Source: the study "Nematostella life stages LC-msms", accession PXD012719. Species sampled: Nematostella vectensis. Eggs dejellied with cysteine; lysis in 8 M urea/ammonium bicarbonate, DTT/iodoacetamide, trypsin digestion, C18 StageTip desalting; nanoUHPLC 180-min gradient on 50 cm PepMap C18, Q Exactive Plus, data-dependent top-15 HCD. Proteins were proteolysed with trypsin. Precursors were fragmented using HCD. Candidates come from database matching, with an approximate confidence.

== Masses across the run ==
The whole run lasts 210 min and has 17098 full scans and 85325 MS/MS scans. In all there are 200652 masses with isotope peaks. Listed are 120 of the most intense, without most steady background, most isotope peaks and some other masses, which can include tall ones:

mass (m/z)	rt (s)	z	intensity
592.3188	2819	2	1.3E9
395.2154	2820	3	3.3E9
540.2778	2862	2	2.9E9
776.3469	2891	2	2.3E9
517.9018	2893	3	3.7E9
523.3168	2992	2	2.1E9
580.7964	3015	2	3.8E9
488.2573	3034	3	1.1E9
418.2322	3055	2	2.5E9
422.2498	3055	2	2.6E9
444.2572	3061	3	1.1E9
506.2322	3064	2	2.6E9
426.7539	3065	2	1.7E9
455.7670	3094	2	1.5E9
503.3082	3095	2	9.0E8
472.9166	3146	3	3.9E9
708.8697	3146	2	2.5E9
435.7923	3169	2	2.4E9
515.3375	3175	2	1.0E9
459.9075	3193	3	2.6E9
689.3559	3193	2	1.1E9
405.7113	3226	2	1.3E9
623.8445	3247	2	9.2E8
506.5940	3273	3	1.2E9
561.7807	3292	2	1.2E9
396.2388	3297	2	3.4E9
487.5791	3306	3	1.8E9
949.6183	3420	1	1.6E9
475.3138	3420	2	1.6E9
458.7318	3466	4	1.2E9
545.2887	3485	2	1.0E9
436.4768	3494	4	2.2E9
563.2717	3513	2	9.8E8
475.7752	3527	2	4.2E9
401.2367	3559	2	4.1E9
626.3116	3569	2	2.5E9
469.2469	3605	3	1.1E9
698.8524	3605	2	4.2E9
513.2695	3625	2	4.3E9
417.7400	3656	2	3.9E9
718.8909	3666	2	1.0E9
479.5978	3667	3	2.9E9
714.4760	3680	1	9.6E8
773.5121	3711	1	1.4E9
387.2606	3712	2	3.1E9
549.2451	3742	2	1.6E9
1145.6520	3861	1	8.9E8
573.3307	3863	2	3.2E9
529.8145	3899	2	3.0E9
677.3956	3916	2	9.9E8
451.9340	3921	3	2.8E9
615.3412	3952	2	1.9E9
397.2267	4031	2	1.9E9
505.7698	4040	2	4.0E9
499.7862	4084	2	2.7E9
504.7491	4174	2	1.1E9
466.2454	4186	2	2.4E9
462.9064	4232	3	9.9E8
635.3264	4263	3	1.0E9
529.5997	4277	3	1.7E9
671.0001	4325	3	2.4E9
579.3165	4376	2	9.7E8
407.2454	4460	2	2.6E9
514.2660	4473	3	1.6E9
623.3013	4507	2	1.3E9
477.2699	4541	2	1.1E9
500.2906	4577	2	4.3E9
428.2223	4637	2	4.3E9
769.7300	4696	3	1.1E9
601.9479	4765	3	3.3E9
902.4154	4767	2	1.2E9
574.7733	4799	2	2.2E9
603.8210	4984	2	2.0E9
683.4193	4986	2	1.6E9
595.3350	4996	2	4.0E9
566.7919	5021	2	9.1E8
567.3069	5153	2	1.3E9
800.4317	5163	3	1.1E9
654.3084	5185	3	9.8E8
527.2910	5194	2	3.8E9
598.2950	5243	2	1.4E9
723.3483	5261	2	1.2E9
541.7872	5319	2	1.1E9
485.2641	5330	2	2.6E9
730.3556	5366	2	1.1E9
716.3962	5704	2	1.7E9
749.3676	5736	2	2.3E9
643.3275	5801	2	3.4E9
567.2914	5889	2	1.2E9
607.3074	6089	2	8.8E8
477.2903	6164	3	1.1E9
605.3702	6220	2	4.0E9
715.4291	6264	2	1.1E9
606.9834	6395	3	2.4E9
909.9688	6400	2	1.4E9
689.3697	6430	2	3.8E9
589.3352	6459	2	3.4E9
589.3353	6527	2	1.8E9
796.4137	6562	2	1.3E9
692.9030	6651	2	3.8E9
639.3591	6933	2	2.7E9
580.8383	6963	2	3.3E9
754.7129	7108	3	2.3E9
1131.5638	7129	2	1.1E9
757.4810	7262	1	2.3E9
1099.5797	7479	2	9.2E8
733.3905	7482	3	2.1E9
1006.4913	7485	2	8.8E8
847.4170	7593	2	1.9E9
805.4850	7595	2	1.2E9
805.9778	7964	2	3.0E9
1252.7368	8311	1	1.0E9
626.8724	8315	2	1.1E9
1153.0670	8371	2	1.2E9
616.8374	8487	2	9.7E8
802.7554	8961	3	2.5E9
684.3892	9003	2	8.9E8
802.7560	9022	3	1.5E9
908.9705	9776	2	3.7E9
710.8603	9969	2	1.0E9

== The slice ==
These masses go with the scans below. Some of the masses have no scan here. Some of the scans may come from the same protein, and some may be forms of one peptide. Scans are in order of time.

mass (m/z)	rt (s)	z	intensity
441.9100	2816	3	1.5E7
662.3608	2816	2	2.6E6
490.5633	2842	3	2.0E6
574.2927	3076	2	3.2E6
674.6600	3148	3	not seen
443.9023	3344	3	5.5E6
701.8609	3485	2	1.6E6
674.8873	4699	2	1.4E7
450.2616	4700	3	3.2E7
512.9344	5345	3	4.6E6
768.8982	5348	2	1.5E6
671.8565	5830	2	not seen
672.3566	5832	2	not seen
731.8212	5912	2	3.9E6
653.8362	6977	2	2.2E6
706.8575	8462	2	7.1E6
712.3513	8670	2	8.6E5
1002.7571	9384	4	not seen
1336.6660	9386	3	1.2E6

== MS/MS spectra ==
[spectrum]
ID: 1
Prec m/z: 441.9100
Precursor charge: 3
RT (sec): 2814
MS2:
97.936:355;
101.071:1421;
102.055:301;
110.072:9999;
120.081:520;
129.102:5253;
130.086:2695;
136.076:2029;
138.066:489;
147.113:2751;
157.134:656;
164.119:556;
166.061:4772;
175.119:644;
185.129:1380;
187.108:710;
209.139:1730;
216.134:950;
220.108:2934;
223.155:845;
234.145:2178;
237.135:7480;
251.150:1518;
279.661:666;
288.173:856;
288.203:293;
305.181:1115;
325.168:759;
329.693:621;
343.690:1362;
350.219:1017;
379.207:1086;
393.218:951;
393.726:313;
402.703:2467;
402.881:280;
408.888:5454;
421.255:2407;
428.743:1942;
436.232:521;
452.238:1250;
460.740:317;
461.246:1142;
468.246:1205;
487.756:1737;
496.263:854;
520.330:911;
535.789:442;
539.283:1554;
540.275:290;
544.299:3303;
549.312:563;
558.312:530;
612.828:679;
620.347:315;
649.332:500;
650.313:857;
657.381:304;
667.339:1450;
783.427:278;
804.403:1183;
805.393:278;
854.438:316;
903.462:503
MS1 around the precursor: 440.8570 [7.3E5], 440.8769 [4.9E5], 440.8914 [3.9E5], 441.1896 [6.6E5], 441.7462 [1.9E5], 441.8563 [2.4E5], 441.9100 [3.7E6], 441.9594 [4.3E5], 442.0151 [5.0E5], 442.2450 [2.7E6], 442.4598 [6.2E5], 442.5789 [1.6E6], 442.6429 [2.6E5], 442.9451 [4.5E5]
Fragment ions: 147.113: y1; 234.145: y2; 305.181: y3; 468.246: y4; 539.283: y5; 667.339: y6; 804.403: y7; 402.703: y7 2+; 903.462: y8; 452.238: y8 2+; 487.756: y9 2+; 544.299: y10 2+; 612.828: y11 2+; 408.888: y11 3+; 237.135: b2; 350.219: b3; 421.255: b4; 657.381: b6; 428.743: b8 2+; 129.102: y1-H2O; 130.086: y1-NH3; 216.134: y2-H2O; 649.332: y6-H2O; 650.313: y6-NH3; 325.168: y6-H2O 2+; 535.789: y10-NH3 2+; 209.139: a2; 436.232: precursor-NH3 3+; 157.134: internal LA-CO; 185.129: internal LA; 223.155: internal HL-CO; 251.150: internal HL; 101.071: imm. Q; 110.072: imm. H; 136.076: imm. Y
Proposed sequence: VHLAVHQAYASK (confident)
From: Uncharacterized protein (NEMVEDRAFT_v1g242245, A7S1R9)

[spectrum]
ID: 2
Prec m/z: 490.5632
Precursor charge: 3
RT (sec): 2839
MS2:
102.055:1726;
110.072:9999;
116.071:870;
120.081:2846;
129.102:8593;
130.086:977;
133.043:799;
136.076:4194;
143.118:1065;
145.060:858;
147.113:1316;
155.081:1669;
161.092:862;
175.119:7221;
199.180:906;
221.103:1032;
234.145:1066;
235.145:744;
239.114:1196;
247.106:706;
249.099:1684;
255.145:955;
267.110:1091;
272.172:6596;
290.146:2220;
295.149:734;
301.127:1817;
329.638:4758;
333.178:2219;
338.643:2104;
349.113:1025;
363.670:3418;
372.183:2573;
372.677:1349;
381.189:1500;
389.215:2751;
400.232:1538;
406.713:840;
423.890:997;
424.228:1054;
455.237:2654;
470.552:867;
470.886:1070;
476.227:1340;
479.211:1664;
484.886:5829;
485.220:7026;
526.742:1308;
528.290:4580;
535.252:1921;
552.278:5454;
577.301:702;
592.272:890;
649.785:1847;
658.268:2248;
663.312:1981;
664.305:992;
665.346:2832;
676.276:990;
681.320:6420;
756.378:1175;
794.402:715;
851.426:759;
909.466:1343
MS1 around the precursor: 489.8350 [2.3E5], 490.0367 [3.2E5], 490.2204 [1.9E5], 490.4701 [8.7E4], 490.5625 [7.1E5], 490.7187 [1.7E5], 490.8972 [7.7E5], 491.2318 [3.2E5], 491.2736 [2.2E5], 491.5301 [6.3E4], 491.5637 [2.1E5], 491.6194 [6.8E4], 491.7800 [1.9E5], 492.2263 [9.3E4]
Fragment ions: 175.119: y1; 290.146: y2; 389.215: y3; 552.278: y4; 681.320: y5; 794.402: y6; 851.426: y7; 267.110: b2; 676.276: b6; 338.643: b6 2+; 535.252: y4-NH3; 663.312: y5-H2O; 249.099: b2-H2O; 301.127: b5-H2O 2+; 658.268: b6-H2O; 329.638: b6-H2O 2+; 102.055: a1; 239.114: a2; 484.886: precursor-NH3 3+; 110.072: imm. H; 136.076: imm. Y; 485.220: precursor-NH3 3+ iso1
Proposed sequence: EHTHNGIEYVDR (confident)
From: Uncharacterized protein (NEMVEDRAFT_v1g160673, A7RMS6)

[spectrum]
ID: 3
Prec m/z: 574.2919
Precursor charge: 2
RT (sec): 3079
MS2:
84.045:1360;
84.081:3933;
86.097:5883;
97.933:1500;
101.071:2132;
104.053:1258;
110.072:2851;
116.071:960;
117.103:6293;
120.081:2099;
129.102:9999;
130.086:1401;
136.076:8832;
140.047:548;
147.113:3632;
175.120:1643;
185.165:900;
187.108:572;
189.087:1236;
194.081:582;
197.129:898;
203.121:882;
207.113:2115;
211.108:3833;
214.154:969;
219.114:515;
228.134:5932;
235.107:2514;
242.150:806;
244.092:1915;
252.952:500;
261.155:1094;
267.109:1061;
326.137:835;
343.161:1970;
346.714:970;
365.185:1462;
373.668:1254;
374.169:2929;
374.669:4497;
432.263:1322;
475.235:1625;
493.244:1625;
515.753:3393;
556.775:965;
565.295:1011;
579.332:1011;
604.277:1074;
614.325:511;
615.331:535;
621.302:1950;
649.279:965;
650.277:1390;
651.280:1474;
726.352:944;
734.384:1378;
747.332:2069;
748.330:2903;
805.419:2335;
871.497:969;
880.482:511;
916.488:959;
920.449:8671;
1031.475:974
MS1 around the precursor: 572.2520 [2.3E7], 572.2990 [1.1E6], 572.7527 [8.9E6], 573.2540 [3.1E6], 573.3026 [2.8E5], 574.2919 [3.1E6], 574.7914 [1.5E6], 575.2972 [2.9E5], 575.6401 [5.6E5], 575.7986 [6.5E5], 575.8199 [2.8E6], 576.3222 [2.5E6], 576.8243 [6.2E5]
Fragment ions: 147.113: y1; 365.185: y3; 493.244: y4; 621.302: y5; 734.384: y6; 805.419: y7; 920.449: y8; 228.134: b2; 343.161: b3; 129.102: y1-H2O; 130.086: y1-NH3; 475.235: y4-H2O; 604.277: y5-NH3; 1031.475: y9-NH3; 515.753: y9-H2O 2+; 211.108: b2-NH3; 326.137: b3-NH3; 84.045: imm. Q-NH3; 84.081: imm. K-NH3; 86.097: imm. L/I; 101.071: imm. Q; 104.053: imm. M
Proposed sequence: VQDALQQSMK (confident)
From: Uncharacterized protein (NEMVEDRAFT_v1g160673, A7RMS6)

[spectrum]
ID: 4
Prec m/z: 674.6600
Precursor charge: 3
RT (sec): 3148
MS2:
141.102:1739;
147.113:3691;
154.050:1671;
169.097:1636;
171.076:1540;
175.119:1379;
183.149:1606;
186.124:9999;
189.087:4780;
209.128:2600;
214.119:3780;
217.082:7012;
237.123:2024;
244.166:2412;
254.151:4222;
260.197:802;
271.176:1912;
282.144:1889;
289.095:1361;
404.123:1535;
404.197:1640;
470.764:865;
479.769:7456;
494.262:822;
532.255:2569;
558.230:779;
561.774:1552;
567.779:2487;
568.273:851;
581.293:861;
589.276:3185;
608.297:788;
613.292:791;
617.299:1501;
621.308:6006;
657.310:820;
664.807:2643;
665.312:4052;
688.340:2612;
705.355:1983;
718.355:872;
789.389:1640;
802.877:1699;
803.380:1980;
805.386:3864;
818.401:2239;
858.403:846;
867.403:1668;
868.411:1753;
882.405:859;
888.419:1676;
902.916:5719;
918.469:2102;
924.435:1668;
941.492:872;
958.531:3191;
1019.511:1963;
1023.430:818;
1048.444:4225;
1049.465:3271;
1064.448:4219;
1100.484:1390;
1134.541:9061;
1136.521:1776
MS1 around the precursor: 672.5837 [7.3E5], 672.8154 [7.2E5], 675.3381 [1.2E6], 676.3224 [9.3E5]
Fragment ions: 147.113: y1; 260.197: y2; 958.531: y9; 479.769: y9 2+; 617.299: y11 2+; 589.276: b5; 688.340: b6; 789.389: b7; 1064.448: b9; 470.764: y9-H2O 2+; 608.297: y11-H2O 2+; 924.435: y17-H2O 2+
Proposed sequence: RSDVMVTC(+57.02)DPTADRGTLK (fairly confident)
From: Cation-dependent mannose-6-phosphate receptor (NEMVEDRAFT_v1g239723, A7RP75)

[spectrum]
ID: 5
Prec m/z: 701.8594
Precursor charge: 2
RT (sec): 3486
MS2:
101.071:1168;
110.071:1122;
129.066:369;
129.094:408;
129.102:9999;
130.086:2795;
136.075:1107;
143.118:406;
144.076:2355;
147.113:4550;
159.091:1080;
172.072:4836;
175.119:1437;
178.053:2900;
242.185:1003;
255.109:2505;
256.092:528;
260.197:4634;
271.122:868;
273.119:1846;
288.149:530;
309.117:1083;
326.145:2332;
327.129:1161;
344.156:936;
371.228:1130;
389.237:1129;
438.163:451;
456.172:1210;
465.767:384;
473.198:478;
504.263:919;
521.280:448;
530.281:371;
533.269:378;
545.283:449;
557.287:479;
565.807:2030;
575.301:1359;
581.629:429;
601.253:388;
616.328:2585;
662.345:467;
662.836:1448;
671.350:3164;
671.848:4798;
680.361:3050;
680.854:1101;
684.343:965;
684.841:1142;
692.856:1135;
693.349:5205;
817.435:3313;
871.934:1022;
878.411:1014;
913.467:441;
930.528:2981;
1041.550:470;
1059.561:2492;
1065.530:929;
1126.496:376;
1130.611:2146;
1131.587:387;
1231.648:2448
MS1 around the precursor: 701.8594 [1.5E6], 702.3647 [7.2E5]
Fragment ions: 147.113: y1; 260.197: y2; 389.237: y3; 504.263: y4; 575.301: y5; 817.435: y7; 930.528: y8; 465.767: y8 2+; 1059.561: y9; 530.281: y9 2+; 1130.611: y10; 565.807: y10 2+; 1231.648: y11; 616.328: y11 2+; 172.072: b1; 273.119: b2; 344.156: b3; 473.198: b4; 129.102: y1-H2O; 130.086: y1-NH3; 242.185: y2-H2O; 371.228: y3-H2O; 557.287: y5-H2O; 1041.550: y9-H2O; 521.280: y9-H2O 2+; 255.109: b2-H2O; 256.092: b2-NH3; 326.145: b3-H2O; 327.129: b3-NH3; 456.172: b4-NH3; 1126.496: b10-NH3; 144.076: a1; 692.856: precursor-H2O 2+; 693.349: precursor-NH3 2+; 101.071: imm. Q
Proposed sequence: (+43.01)-QTAELNKADELK (fairly confident)
From: Large ribosomal subunit protein uL13 (NEMVEDRAFT_v1g188032, A7SBZ8)

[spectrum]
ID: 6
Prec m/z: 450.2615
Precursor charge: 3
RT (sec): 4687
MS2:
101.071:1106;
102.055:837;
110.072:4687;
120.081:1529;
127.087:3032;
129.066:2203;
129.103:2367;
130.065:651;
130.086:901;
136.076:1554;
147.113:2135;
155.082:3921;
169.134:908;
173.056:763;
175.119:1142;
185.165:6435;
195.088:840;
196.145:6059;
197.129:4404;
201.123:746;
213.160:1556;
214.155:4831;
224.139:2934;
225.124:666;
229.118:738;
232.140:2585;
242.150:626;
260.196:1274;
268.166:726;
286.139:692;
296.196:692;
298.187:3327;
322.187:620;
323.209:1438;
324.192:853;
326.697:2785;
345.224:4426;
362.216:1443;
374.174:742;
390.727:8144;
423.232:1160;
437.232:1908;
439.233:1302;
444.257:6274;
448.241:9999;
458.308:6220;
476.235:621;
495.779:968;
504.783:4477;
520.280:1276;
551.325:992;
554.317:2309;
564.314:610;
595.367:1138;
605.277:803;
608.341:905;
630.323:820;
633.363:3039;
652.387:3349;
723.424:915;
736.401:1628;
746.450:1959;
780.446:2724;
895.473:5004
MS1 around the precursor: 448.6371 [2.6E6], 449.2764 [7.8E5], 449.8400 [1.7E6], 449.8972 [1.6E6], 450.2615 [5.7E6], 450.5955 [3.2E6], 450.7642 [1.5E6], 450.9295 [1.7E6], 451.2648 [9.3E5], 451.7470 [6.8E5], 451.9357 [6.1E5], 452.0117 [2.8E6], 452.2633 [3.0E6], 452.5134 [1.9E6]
Fragment ions: 175.119: y1; 232.140: y2; 345.224: y3; 458.308: y4; 595.367: y5; 298.187: y5 2+; 652.387: y6; 326.697: y6 2+; 723.424: y7; 362.216: y7 2+; 780.446: y8; 390.727: y8 2+; 895.473: y9; 448.241: y9 2+; 504.783: y10 2+; 554.317: y11 2+; 242.150: b2; 439.233: y9-H2O 2+; 495.779: y10-H2O 2+; 224.139: b2-H2O; 225.124: b2-NH3; 323.209: b3-H2O; 324.192: b3-NH3; 608.341: b6-H2O; 736.401: b8-H2O; 437.232: b9-H2O 2+; 101.071: a1; 214.155: a2; 444.257: precursor-H2O 3+; 129.066: internal GA; 173.056: internal DG; 185.165: internal IV-CO; 195.088: internal GH; 201.123: internal ID-CO; 213.160: internal IV; 229.118: internal ID; 286.139: internal IDG; 110.072: imm. H
Proposed sequence: QIVIDGAGHLLGR (confident)
From: Large ribosomal subunit protein uL13 (NEMVEDRAFT_v1g188032, A7SBZ8)

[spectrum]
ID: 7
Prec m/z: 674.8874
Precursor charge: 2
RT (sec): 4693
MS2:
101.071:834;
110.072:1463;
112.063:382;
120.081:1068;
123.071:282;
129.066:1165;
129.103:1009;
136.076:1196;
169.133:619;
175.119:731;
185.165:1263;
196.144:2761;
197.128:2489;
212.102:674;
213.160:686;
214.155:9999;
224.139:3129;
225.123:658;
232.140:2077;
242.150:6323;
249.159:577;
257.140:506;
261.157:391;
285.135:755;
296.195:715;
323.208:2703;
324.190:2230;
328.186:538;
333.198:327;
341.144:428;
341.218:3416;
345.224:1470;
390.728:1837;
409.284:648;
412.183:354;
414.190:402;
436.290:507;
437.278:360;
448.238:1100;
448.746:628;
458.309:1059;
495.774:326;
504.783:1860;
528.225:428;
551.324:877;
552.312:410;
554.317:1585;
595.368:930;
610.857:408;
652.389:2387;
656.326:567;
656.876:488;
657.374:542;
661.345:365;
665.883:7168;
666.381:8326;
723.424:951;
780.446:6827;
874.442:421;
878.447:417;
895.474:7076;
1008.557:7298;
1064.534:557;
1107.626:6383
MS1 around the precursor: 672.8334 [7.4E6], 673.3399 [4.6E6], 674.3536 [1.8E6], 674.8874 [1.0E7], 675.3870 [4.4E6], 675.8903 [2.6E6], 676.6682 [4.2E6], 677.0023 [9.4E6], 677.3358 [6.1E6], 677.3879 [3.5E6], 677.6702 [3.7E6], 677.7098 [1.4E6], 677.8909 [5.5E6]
The same neutral mass as scan 6, at another charge and at about the same time. The peaks in common include scan 6's y6, y7, y8, y8 2+, y9, y9 2+, y10 2+ and y11 2+.
Fragment ions: 175.119: y1; 232.140: y2; 345.224: y3; 458.309: y4; 595.368: y5; 652.389: y6; 723.424: y7; 780.446: y8; 390.728: y8 2+; 895.474: y9; 448.238: y9 2+; 1008.557: y10; 504.783: y10 2+; 1107.626: y11; 554.317: y11 2+; 610.857: y12 2+; 242.150: b2; 341.218: b3; 878.447: y9-NH3; 495.774: y10-H2O 2+; 224.139: b2-H2O; 225.123: b2-NH3; 323.208: b3-H2O; 324.190: b3-NH3; 436.290: b4-H2O; 437.278: b4-NH3; 551.324: b5-H2O; 874.442: b9-NH3; 101.071: a1; 214.155: a2; 665.883: precursor-H2O 2+; 666.381: precursor-NH3 2+; 129.066: internal GA; 185.165: internal IV-CO; 213.160: internal IV; 328.186: internal VID; 110.072: imm. H
Proposed sequence: QIVIDGAGHLLGR (confident)
From: Large ribosomal subunit protein uL13 (NEMVEDRAFT_v1g188032, A7SBZ8)

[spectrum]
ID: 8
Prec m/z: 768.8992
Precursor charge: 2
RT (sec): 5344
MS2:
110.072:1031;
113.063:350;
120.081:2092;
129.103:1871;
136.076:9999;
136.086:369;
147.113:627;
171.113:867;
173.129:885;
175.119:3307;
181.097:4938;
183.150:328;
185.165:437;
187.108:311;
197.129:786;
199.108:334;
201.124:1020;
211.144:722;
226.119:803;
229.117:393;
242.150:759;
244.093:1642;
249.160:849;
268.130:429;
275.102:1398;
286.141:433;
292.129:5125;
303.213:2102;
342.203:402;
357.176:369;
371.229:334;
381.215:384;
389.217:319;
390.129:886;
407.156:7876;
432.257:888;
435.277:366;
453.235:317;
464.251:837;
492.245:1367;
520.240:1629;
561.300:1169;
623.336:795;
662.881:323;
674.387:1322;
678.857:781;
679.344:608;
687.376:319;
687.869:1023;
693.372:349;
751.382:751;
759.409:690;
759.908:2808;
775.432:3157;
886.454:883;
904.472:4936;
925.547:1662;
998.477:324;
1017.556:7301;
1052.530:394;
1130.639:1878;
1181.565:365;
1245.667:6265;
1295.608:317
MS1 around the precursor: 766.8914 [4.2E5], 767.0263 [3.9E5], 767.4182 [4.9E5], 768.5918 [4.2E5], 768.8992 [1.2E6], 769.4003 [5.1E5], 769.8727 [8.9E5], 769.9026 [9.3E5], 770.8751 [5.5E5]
Fragment ions: 175.119: y1; 303.213: y2; 432.257: y3; 561.300: y4; 674.387: y5; 775.432: y6; 904.472: y7; 1017.556: y8; 1130.639: y9; 1245.667: y10; 623.336: y10 2+; 292.129: b2; 407.156: b3; 520.240: b4; 886.454: y7-H2O; 678.857: y11-NH3 2+; 275.102: b2-NH3; 390.129: b3-NH3; 492.245: a4; 201.124: internal DI-CO; 229.117: internal DI; 244.093: internal QD; 342.203: internal DIL; 357.176: internal QDI; 136.076: imm. Y
Proposed sequence: YQDILETLEEKR (confident)
From: Large ribosomal subunit protein uL13 (NEMVEDRAFT_v1g188032, A7SBZ8)

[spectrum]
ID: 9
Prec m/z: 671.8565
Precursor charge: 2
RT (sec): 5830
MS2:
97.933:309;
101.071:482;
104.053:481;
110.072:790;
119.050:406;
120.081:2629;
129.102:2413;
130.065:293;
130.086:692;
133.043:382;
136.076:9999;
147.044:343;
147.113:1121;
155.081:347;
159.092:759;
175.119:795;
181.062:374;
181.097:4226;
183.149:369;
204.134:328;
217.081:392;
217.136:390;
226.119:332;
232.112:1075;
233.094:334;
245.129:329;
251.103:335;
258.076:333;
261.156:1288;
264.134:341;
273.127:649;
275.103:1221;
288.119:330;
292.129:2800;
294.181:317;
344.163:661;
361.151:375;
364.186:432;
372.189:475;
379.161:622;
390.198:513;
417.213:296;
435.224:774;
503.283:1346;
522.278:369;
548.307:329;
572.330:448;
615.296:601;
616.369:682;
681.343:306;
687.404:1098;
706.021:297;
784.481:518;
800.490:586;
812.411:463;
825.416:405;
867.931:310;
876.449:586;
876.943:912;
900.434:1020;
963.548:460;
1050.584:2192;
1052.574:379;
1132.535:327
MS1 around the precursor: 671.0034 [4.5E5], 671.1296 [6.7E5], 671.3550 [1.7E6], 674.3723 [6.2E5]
Fragment ions: 147.113: y1; 261.156: y2; 390.198: y3; 503.283: y4; 616.369: y5; 687.404: y6; 800.490: y7; 963.548: y8; 1050.584: y9; 292.129: b2; 379.161: b3; 129.102: y1-H2O; 130.086: y1-NH3; 372.189: y3-H2O; 275.103: b2-NH3; 361.151: b3-H2O; 264.134: a2; 233.094: internal SY-H2O; 251.103: internal SY; 364.186: internal SYL; 435.224: internal SYLA; 101.071: imm. Q; 136.076: imm. Y
Proposed sequence: YQSYLAILENK via the M+1 peak (confident)
From: Uncharacterized protein (NEMVEDRAFT_v1g160673, A7RMS6)

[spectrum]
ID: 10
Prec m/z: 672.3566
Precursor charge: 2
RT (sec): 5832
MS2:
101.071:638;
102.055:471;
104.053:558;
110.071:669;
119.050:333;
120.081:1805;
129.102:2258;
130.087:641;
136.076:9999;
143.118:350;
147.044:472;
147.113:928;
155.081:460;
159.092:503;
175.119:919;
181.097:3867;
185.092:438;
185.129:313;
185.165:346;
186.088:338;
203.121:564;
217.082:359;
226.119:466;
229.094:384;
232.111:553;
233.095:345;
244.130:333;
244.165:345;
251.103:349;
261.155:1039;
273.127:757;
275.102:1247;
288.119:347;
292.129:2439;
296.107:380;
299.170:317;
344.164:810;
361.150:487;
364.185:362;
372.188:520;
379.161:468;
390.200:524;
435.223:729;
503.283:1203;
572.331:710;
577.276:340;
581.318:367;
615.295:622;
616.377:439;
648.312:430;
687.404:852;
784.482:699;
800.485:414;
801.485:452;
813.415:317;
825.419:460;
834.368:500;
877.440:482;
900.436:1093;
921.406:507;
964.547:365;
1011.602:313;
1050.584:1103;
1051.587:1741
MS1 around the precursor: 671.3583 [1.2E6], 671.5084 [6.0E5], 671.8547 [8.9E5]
Fragment ions: 147.113: y1; 261.155: y2; 390.200: y3; 503.283: y4; 687.404: y6; 800.485: y7; 1050.584: y9; 292.129: b2; 379.161: b3; 129.102: y1-H2O; 130.087: y1-NH3; 244.130: y2-NH3; 372.188: y3-H2O; 275.102: b2-NH3; 361.150: b3-H2O; 185.129: internal LA; 251.103: internal SY; 364.185: internal SYL; 435.223: internal SYLA; 101.071: imm. Q; 102.055: imm. E; 136.076: imm. Y; 801.485: y7 iso1; 1051.587: y9 iso1
Proposed sequence: YQSYLAILENK via the M+2 peak (confident)
From: Uncharacterized protein (NEMVEDRAFT_v1g160673, A7RMS6)

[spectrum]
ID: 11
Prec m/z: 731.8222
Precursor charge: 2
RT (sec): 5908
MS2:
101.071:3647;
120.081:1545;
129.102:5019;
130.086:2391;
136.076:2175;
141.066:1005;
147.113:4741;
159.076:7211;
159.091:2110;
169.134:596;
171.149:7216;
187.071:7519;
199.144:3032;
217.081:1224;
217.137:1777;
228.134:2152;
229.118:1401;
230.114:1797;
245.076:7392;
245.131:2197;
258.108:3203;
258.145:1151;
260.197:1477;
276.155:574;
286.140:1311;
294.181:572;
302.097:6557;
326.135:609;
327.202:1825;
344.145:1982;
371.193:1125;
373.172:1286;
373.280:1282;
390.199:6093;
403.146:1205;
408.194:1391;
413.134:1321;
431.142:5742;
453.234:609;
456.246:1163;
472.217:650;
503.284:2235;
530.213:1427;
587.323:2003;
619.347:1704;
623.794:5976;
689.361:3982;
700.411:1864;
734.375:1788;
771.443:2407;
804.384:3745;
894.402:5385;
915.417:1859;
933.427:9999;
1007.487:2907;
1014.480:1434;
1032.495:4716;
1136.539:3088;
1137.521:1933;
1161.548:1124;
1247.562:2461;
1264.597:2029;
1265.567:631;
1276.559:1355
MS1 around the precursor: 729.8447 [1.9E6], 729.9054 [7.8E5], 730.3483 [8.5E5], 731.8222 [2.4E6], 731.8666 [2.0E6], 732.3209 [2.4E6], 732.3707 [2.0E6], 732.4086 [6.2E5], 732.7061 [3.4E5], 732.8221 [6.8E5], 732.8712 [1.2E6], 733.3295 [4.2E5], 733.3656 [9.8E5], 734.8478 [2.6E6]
Fragment ions: 147.113: y1; 1032.495: y10; 1161.548: y11; 1276.559: y12; 187.071: b2; 302.097: b3; 431.142: b4; 129.102: y1-H2O; 130.086: y1-NH3; 1014.480: y10-H2O; 413.134: b4-H2O; 159.076: a2; 403.146: a4
Proposed sequence: ADDEDPEKSSGNAK (fairly confident)
From: Cation-dependent mannose-6-phosphate receptor (NEMVEDRAFT_v1g239723, A7RP75)

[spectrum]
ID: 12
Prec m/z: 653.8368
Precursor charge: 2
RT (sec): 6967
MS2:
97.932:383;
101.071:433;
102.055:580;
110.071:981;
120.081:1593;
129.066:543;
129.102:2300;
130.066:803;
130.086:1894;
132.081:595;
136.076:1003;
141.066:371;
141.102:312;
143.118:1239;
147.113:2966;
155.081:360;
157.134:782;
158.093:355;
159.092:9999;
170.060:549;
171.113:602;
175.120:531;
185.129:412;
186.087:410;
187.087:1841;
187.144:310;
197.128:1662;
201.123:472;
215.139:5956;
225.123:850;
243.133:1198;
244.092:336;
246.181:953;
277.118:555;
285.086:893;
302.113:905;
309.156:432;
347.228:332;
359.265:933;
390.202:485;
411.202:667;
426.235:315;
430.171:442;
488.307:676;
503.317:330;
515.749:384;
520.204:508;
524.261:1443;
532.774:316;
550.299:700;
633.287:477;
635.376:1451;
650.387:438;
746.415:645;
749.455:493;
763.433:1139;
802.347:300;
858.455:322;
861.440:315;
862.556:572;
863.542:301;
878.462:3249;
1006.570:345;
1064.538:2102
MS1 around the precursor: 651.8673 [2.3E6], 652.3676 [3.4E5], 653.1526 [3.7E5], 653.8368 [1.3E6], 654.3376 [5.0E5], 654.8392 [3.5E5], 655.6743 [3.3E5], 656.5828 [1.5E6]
Fragment ions: 147.113: y1; 246.181: y2; 359.265: y3; 488.307: y4; 635.376: y5; 763.433: y6; 878.462: y7; 1064.538: y8; 532.774: y8 2+; 243.133: b2; 129.102: y1-H2O; 130.086: y1-NH3; 746.415: y6-NH3; 861.440: y7-NH3; 524.261: y8-NH3 2+; 225.123: b2-H2O; 411.202: b3-H2O; 802.347: b6-NH3; 102.055: a1; 215.139: a2; 244.092: internal DQ; 277.118: internal FE; 302.113: internal WD; 390.202: internal FEL; 430.171: internal WDQ; 520.204: internal DQFE; 101.071: imm. Q; 120.081: imm. F; 159.092: imm. W
Proposed sequence: ELWDQFELVK (confident)
From: Uncharacterized protein (NEMVEDRAFT_v1g160673, A7RMS6)

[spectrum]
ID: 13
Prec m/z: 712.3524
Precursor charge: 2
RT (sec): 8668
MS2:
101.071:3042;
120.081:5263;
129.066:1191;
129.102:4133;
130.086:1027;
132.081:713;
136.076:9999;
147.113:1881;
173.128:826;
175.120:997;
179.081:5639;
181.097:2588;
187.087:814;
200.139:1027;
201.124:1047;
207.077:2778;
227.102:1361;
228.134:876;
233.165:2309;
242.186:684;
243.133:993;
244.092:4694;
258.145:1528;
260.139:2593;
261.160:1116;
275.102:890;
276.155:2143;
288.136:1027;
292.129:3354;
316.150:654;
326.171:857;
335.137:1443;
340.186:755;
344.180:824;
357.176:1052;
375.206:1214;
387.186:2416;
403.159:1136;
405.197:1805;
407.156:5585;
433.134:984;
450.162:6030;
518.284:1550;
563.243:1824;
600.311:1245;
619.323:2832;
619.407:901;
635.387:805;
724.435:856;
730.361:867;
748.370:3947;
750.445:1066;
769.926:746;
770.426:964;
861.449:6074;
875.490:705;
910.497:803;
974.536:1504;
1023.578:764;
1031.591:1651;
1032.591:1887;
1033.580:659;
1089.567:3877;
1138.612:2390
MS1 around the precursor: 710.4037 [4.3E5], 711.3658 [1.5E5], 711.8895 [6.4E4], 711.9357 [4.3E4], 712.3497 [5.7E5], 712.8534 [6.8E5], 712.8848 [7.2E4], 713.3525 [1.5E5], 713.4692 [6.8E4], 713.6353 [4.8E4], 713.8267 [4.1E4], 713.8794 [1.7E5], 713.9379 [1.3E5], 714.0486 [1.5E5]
Fragment ions: 147.113: y1; 276.155: y2; 405.197: y3; 518.284: y4; 619.323: y5; 748.370: y6; 861.449: y7; 974.536: y8; 1089.567: y9; 207.077: b1; 335.137: b2; 450.162: b3; 563.243: b4; 129.102: y1-H2O; 130.086: y1-NH3; 258.145: y2-H2O; 387.186: y3-H2O; 730.361: y6-H2O; 600.311: y10-H2O 2+; 433.134: b3-NH3; 179.081: a1; 243.133: internal LE; 244.092: internal QD; 326.171: internal LET-H2O; 344.180: internal LET; 357.176: internal QDI; 101.071: imm. Q; 136.076: imm. Y
Proposed sequence: (+43.01)-YQDILETLEEK (fairly confident)
From: Large ribosomal subunit protein uL13 (NEMVEDRAFT_v1g188032, A7SBZ8)

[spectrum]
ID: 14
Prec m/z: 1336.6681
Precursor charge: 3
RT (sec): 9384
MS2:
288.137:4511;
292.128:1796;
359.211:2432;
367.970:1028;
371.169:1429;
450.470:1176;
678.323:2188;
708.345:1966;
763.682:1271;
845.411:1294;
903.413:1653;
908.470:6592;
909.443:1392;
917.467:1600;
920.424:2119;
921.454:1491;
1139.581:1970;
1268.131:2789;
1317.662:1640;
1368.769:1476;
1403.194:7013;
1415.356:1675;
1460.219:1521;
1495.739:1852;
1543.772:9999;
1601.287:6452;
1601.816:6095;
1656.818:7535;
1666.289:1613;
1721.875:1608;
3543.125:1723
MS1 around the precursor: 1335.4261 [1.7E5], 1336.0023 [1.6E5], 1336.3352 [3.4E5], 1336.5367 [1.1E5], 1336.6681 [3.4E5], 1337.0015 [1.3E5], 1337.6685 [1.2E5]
Fragment ions: 708.345: y6; 908.470: y8; 1268.131: y23 2+; 1317.662: y24 2+; 1460.219: y27 2+; 1495.739: y28 2+; 1601.287: y30 2+; 288.137: b3; 678.323: b6; 920.424: b8; 1543.772: b15; 1656.818: y31-NH3 2+; 292.128: internal YQ; 371.169: internal QQN
Proposed sequence: MVGVYQQNPALGDVASVEQQLAEN(+0.98)AKELDTVGDELFK via the M+1 peak (tentative); else MVGVYQQNPALGDVASVEQQ(+0.98)LAENAKELDTVGDELFK via the M+1 peak (doubtful); else MVGVYQQNPALGDVASVEQ(+0.98)QLAENAKELDTVGDELFK via the M+1 peak (doubtful)
From: Uncharacterized protein (NEMVEDRAFT_v1g160673, A7RMS6)

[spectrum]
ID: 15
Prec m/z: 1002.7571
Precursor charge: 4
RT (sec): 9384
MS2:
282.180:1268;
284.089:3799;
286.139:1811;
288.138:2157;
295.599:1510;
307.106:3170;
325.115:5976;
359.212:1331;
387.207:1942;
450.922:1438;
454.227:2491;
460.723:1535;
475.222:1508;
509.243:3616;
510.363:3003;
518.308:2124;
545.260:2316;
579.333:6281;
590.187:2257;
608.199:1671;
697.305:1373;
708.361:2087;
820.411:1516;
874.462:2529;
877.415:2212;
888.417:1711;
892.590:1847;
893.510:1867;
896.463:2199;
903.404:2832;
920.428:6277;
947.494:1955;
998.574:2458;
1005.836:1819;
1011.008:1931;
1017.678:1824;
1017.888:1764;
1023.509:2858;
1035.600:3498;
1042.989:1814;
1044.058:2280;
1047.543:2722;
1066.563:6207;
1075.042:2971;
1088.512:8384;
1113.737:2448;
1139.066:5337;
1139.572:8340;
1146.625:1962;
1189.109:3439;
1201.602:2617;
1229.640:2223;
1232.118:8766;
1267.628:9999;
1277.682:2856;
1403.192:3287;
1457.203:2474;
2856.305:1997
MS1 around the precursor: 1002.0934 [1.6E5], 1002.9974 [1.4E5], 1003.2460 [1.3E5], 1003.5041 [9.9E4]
Fragment ions: 708.361: y6; 1023.509: y9; 1139.066: y20 2+; 1232.118: y22 2+; 1267.628: y23 2+; 1403.192: y26 2+; 288.138: b3; 387.207: b4; 920.428: b8; 1088.512: b10; 1201.602: b11; 903.404: b8-NH3; 359.212: a4; 282.180: internal PAL; 286.139: internal LGD; 454.227: internal PALGD; 1139.572: y20 2+ iso1
Proposed sequence: MVGVYQQNPALGDVASVEQQLAENAKELDTVGDELFK via the M+2 peak (fairly confident)
From: Uncharacterized protein (NEMVEDRAFT_v1g160673, A7RMS6)

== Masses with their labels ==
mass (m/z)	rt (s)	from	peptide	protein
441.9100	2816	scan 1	VHLAVHQAYASK	Uncharacterized protein (A7S1R9)
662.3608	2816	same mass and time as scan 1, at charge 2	VHLAVHQAYASK	Uncharacterized protein (A7S1R9)
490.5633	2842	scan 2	EHTHNGIEYVDR	Uncharacterized protein (A7RMS6)
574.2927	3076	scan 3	VQDALQQSMK	Uncharacterized protein (A7RMS6)
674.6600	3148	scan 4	RSDVMVTC(+57.02)DPTADRGTLK	Cation-dependent mannose-6-phosphate receptor (A7RP75)
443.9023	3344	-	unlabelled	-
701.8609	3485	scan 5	(+43.01)-QTAELNKADELK	Large ribosomal subunit protein uL13 (A7SBZ8)
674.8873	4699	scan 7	QIVIDGAGHLLGR	Large ribosomal subunit protein uL13 (A7SBZ8)
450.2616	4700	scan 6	QIVIDGAGHLLGR	Large ribosomal subunit protein uL13 (A7SBZ8)
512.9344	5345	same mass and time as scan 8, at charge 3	YQDILETLEEKR	Large ribosomal subunit protein uL13 (A7SBZ8)
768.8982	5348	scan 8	YQDILETLEEKR	Large ribosomal subunit protein uL13 (A7SBZ8)
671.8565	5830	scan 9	YQSYLAILENK via the M+1 peak	Uncharacterized protein (A7RMS6)
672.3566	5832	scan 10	YQSYLAILENK via the M+2 peak	Uncharacterized protein (A7RMS6)
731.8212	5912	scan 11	ADDEDPEKSSGNAK	Cation-dependent mannose-6-phosphate receptor (A7RP75)
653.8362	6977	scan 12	ELWDQFELVK	Uncharacterized protein (A7RMS6)
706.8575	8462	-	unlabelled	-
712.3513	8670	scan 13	(+43.01)-YQDILETLEEK	Large ribosomal subunit protein uL13 (A7SBZ8)
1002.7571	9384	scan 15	MVGVYQQNPALGDVASVEQQLAENAKELDTVGDELFK via the M+2 peak	Uncharacterized protein (A7RMS6)
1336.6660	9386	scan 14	MVGVYQQNPALGDVASVEQQLAEN(+0.98)AKELDTVGDELFK via the M+1 peak (uncertain)	Uncharacterized protein (A7RMS6)

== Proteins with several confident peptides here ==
- Scans 2, 3, 9, 10, 12, 14 and 15: 5 peptides of Uncharacterized protein (NEMVEDRAFT_v1g160673, A7RMS6). These scans cover residues 6-27, 121-130 and 363-410 of its 520 residues.
- Scans 4 and 11: 2 peptides of Cation-dependent mannose-6-phosphate receptor (NEMVEDRAFT_v1g239723, A7RP75). These scans cover residues 2-15 and 106-123 of its 256 residues.
- Scans 5, 6, 7, 8 and 13: 4 peptides of Large ribosomal subunit protein uL13 (NEMVEDRAFT_v1g188032, A7SBZ8). These scans cover residues 6-18, 149-160 and 179-190 of its 201 residues.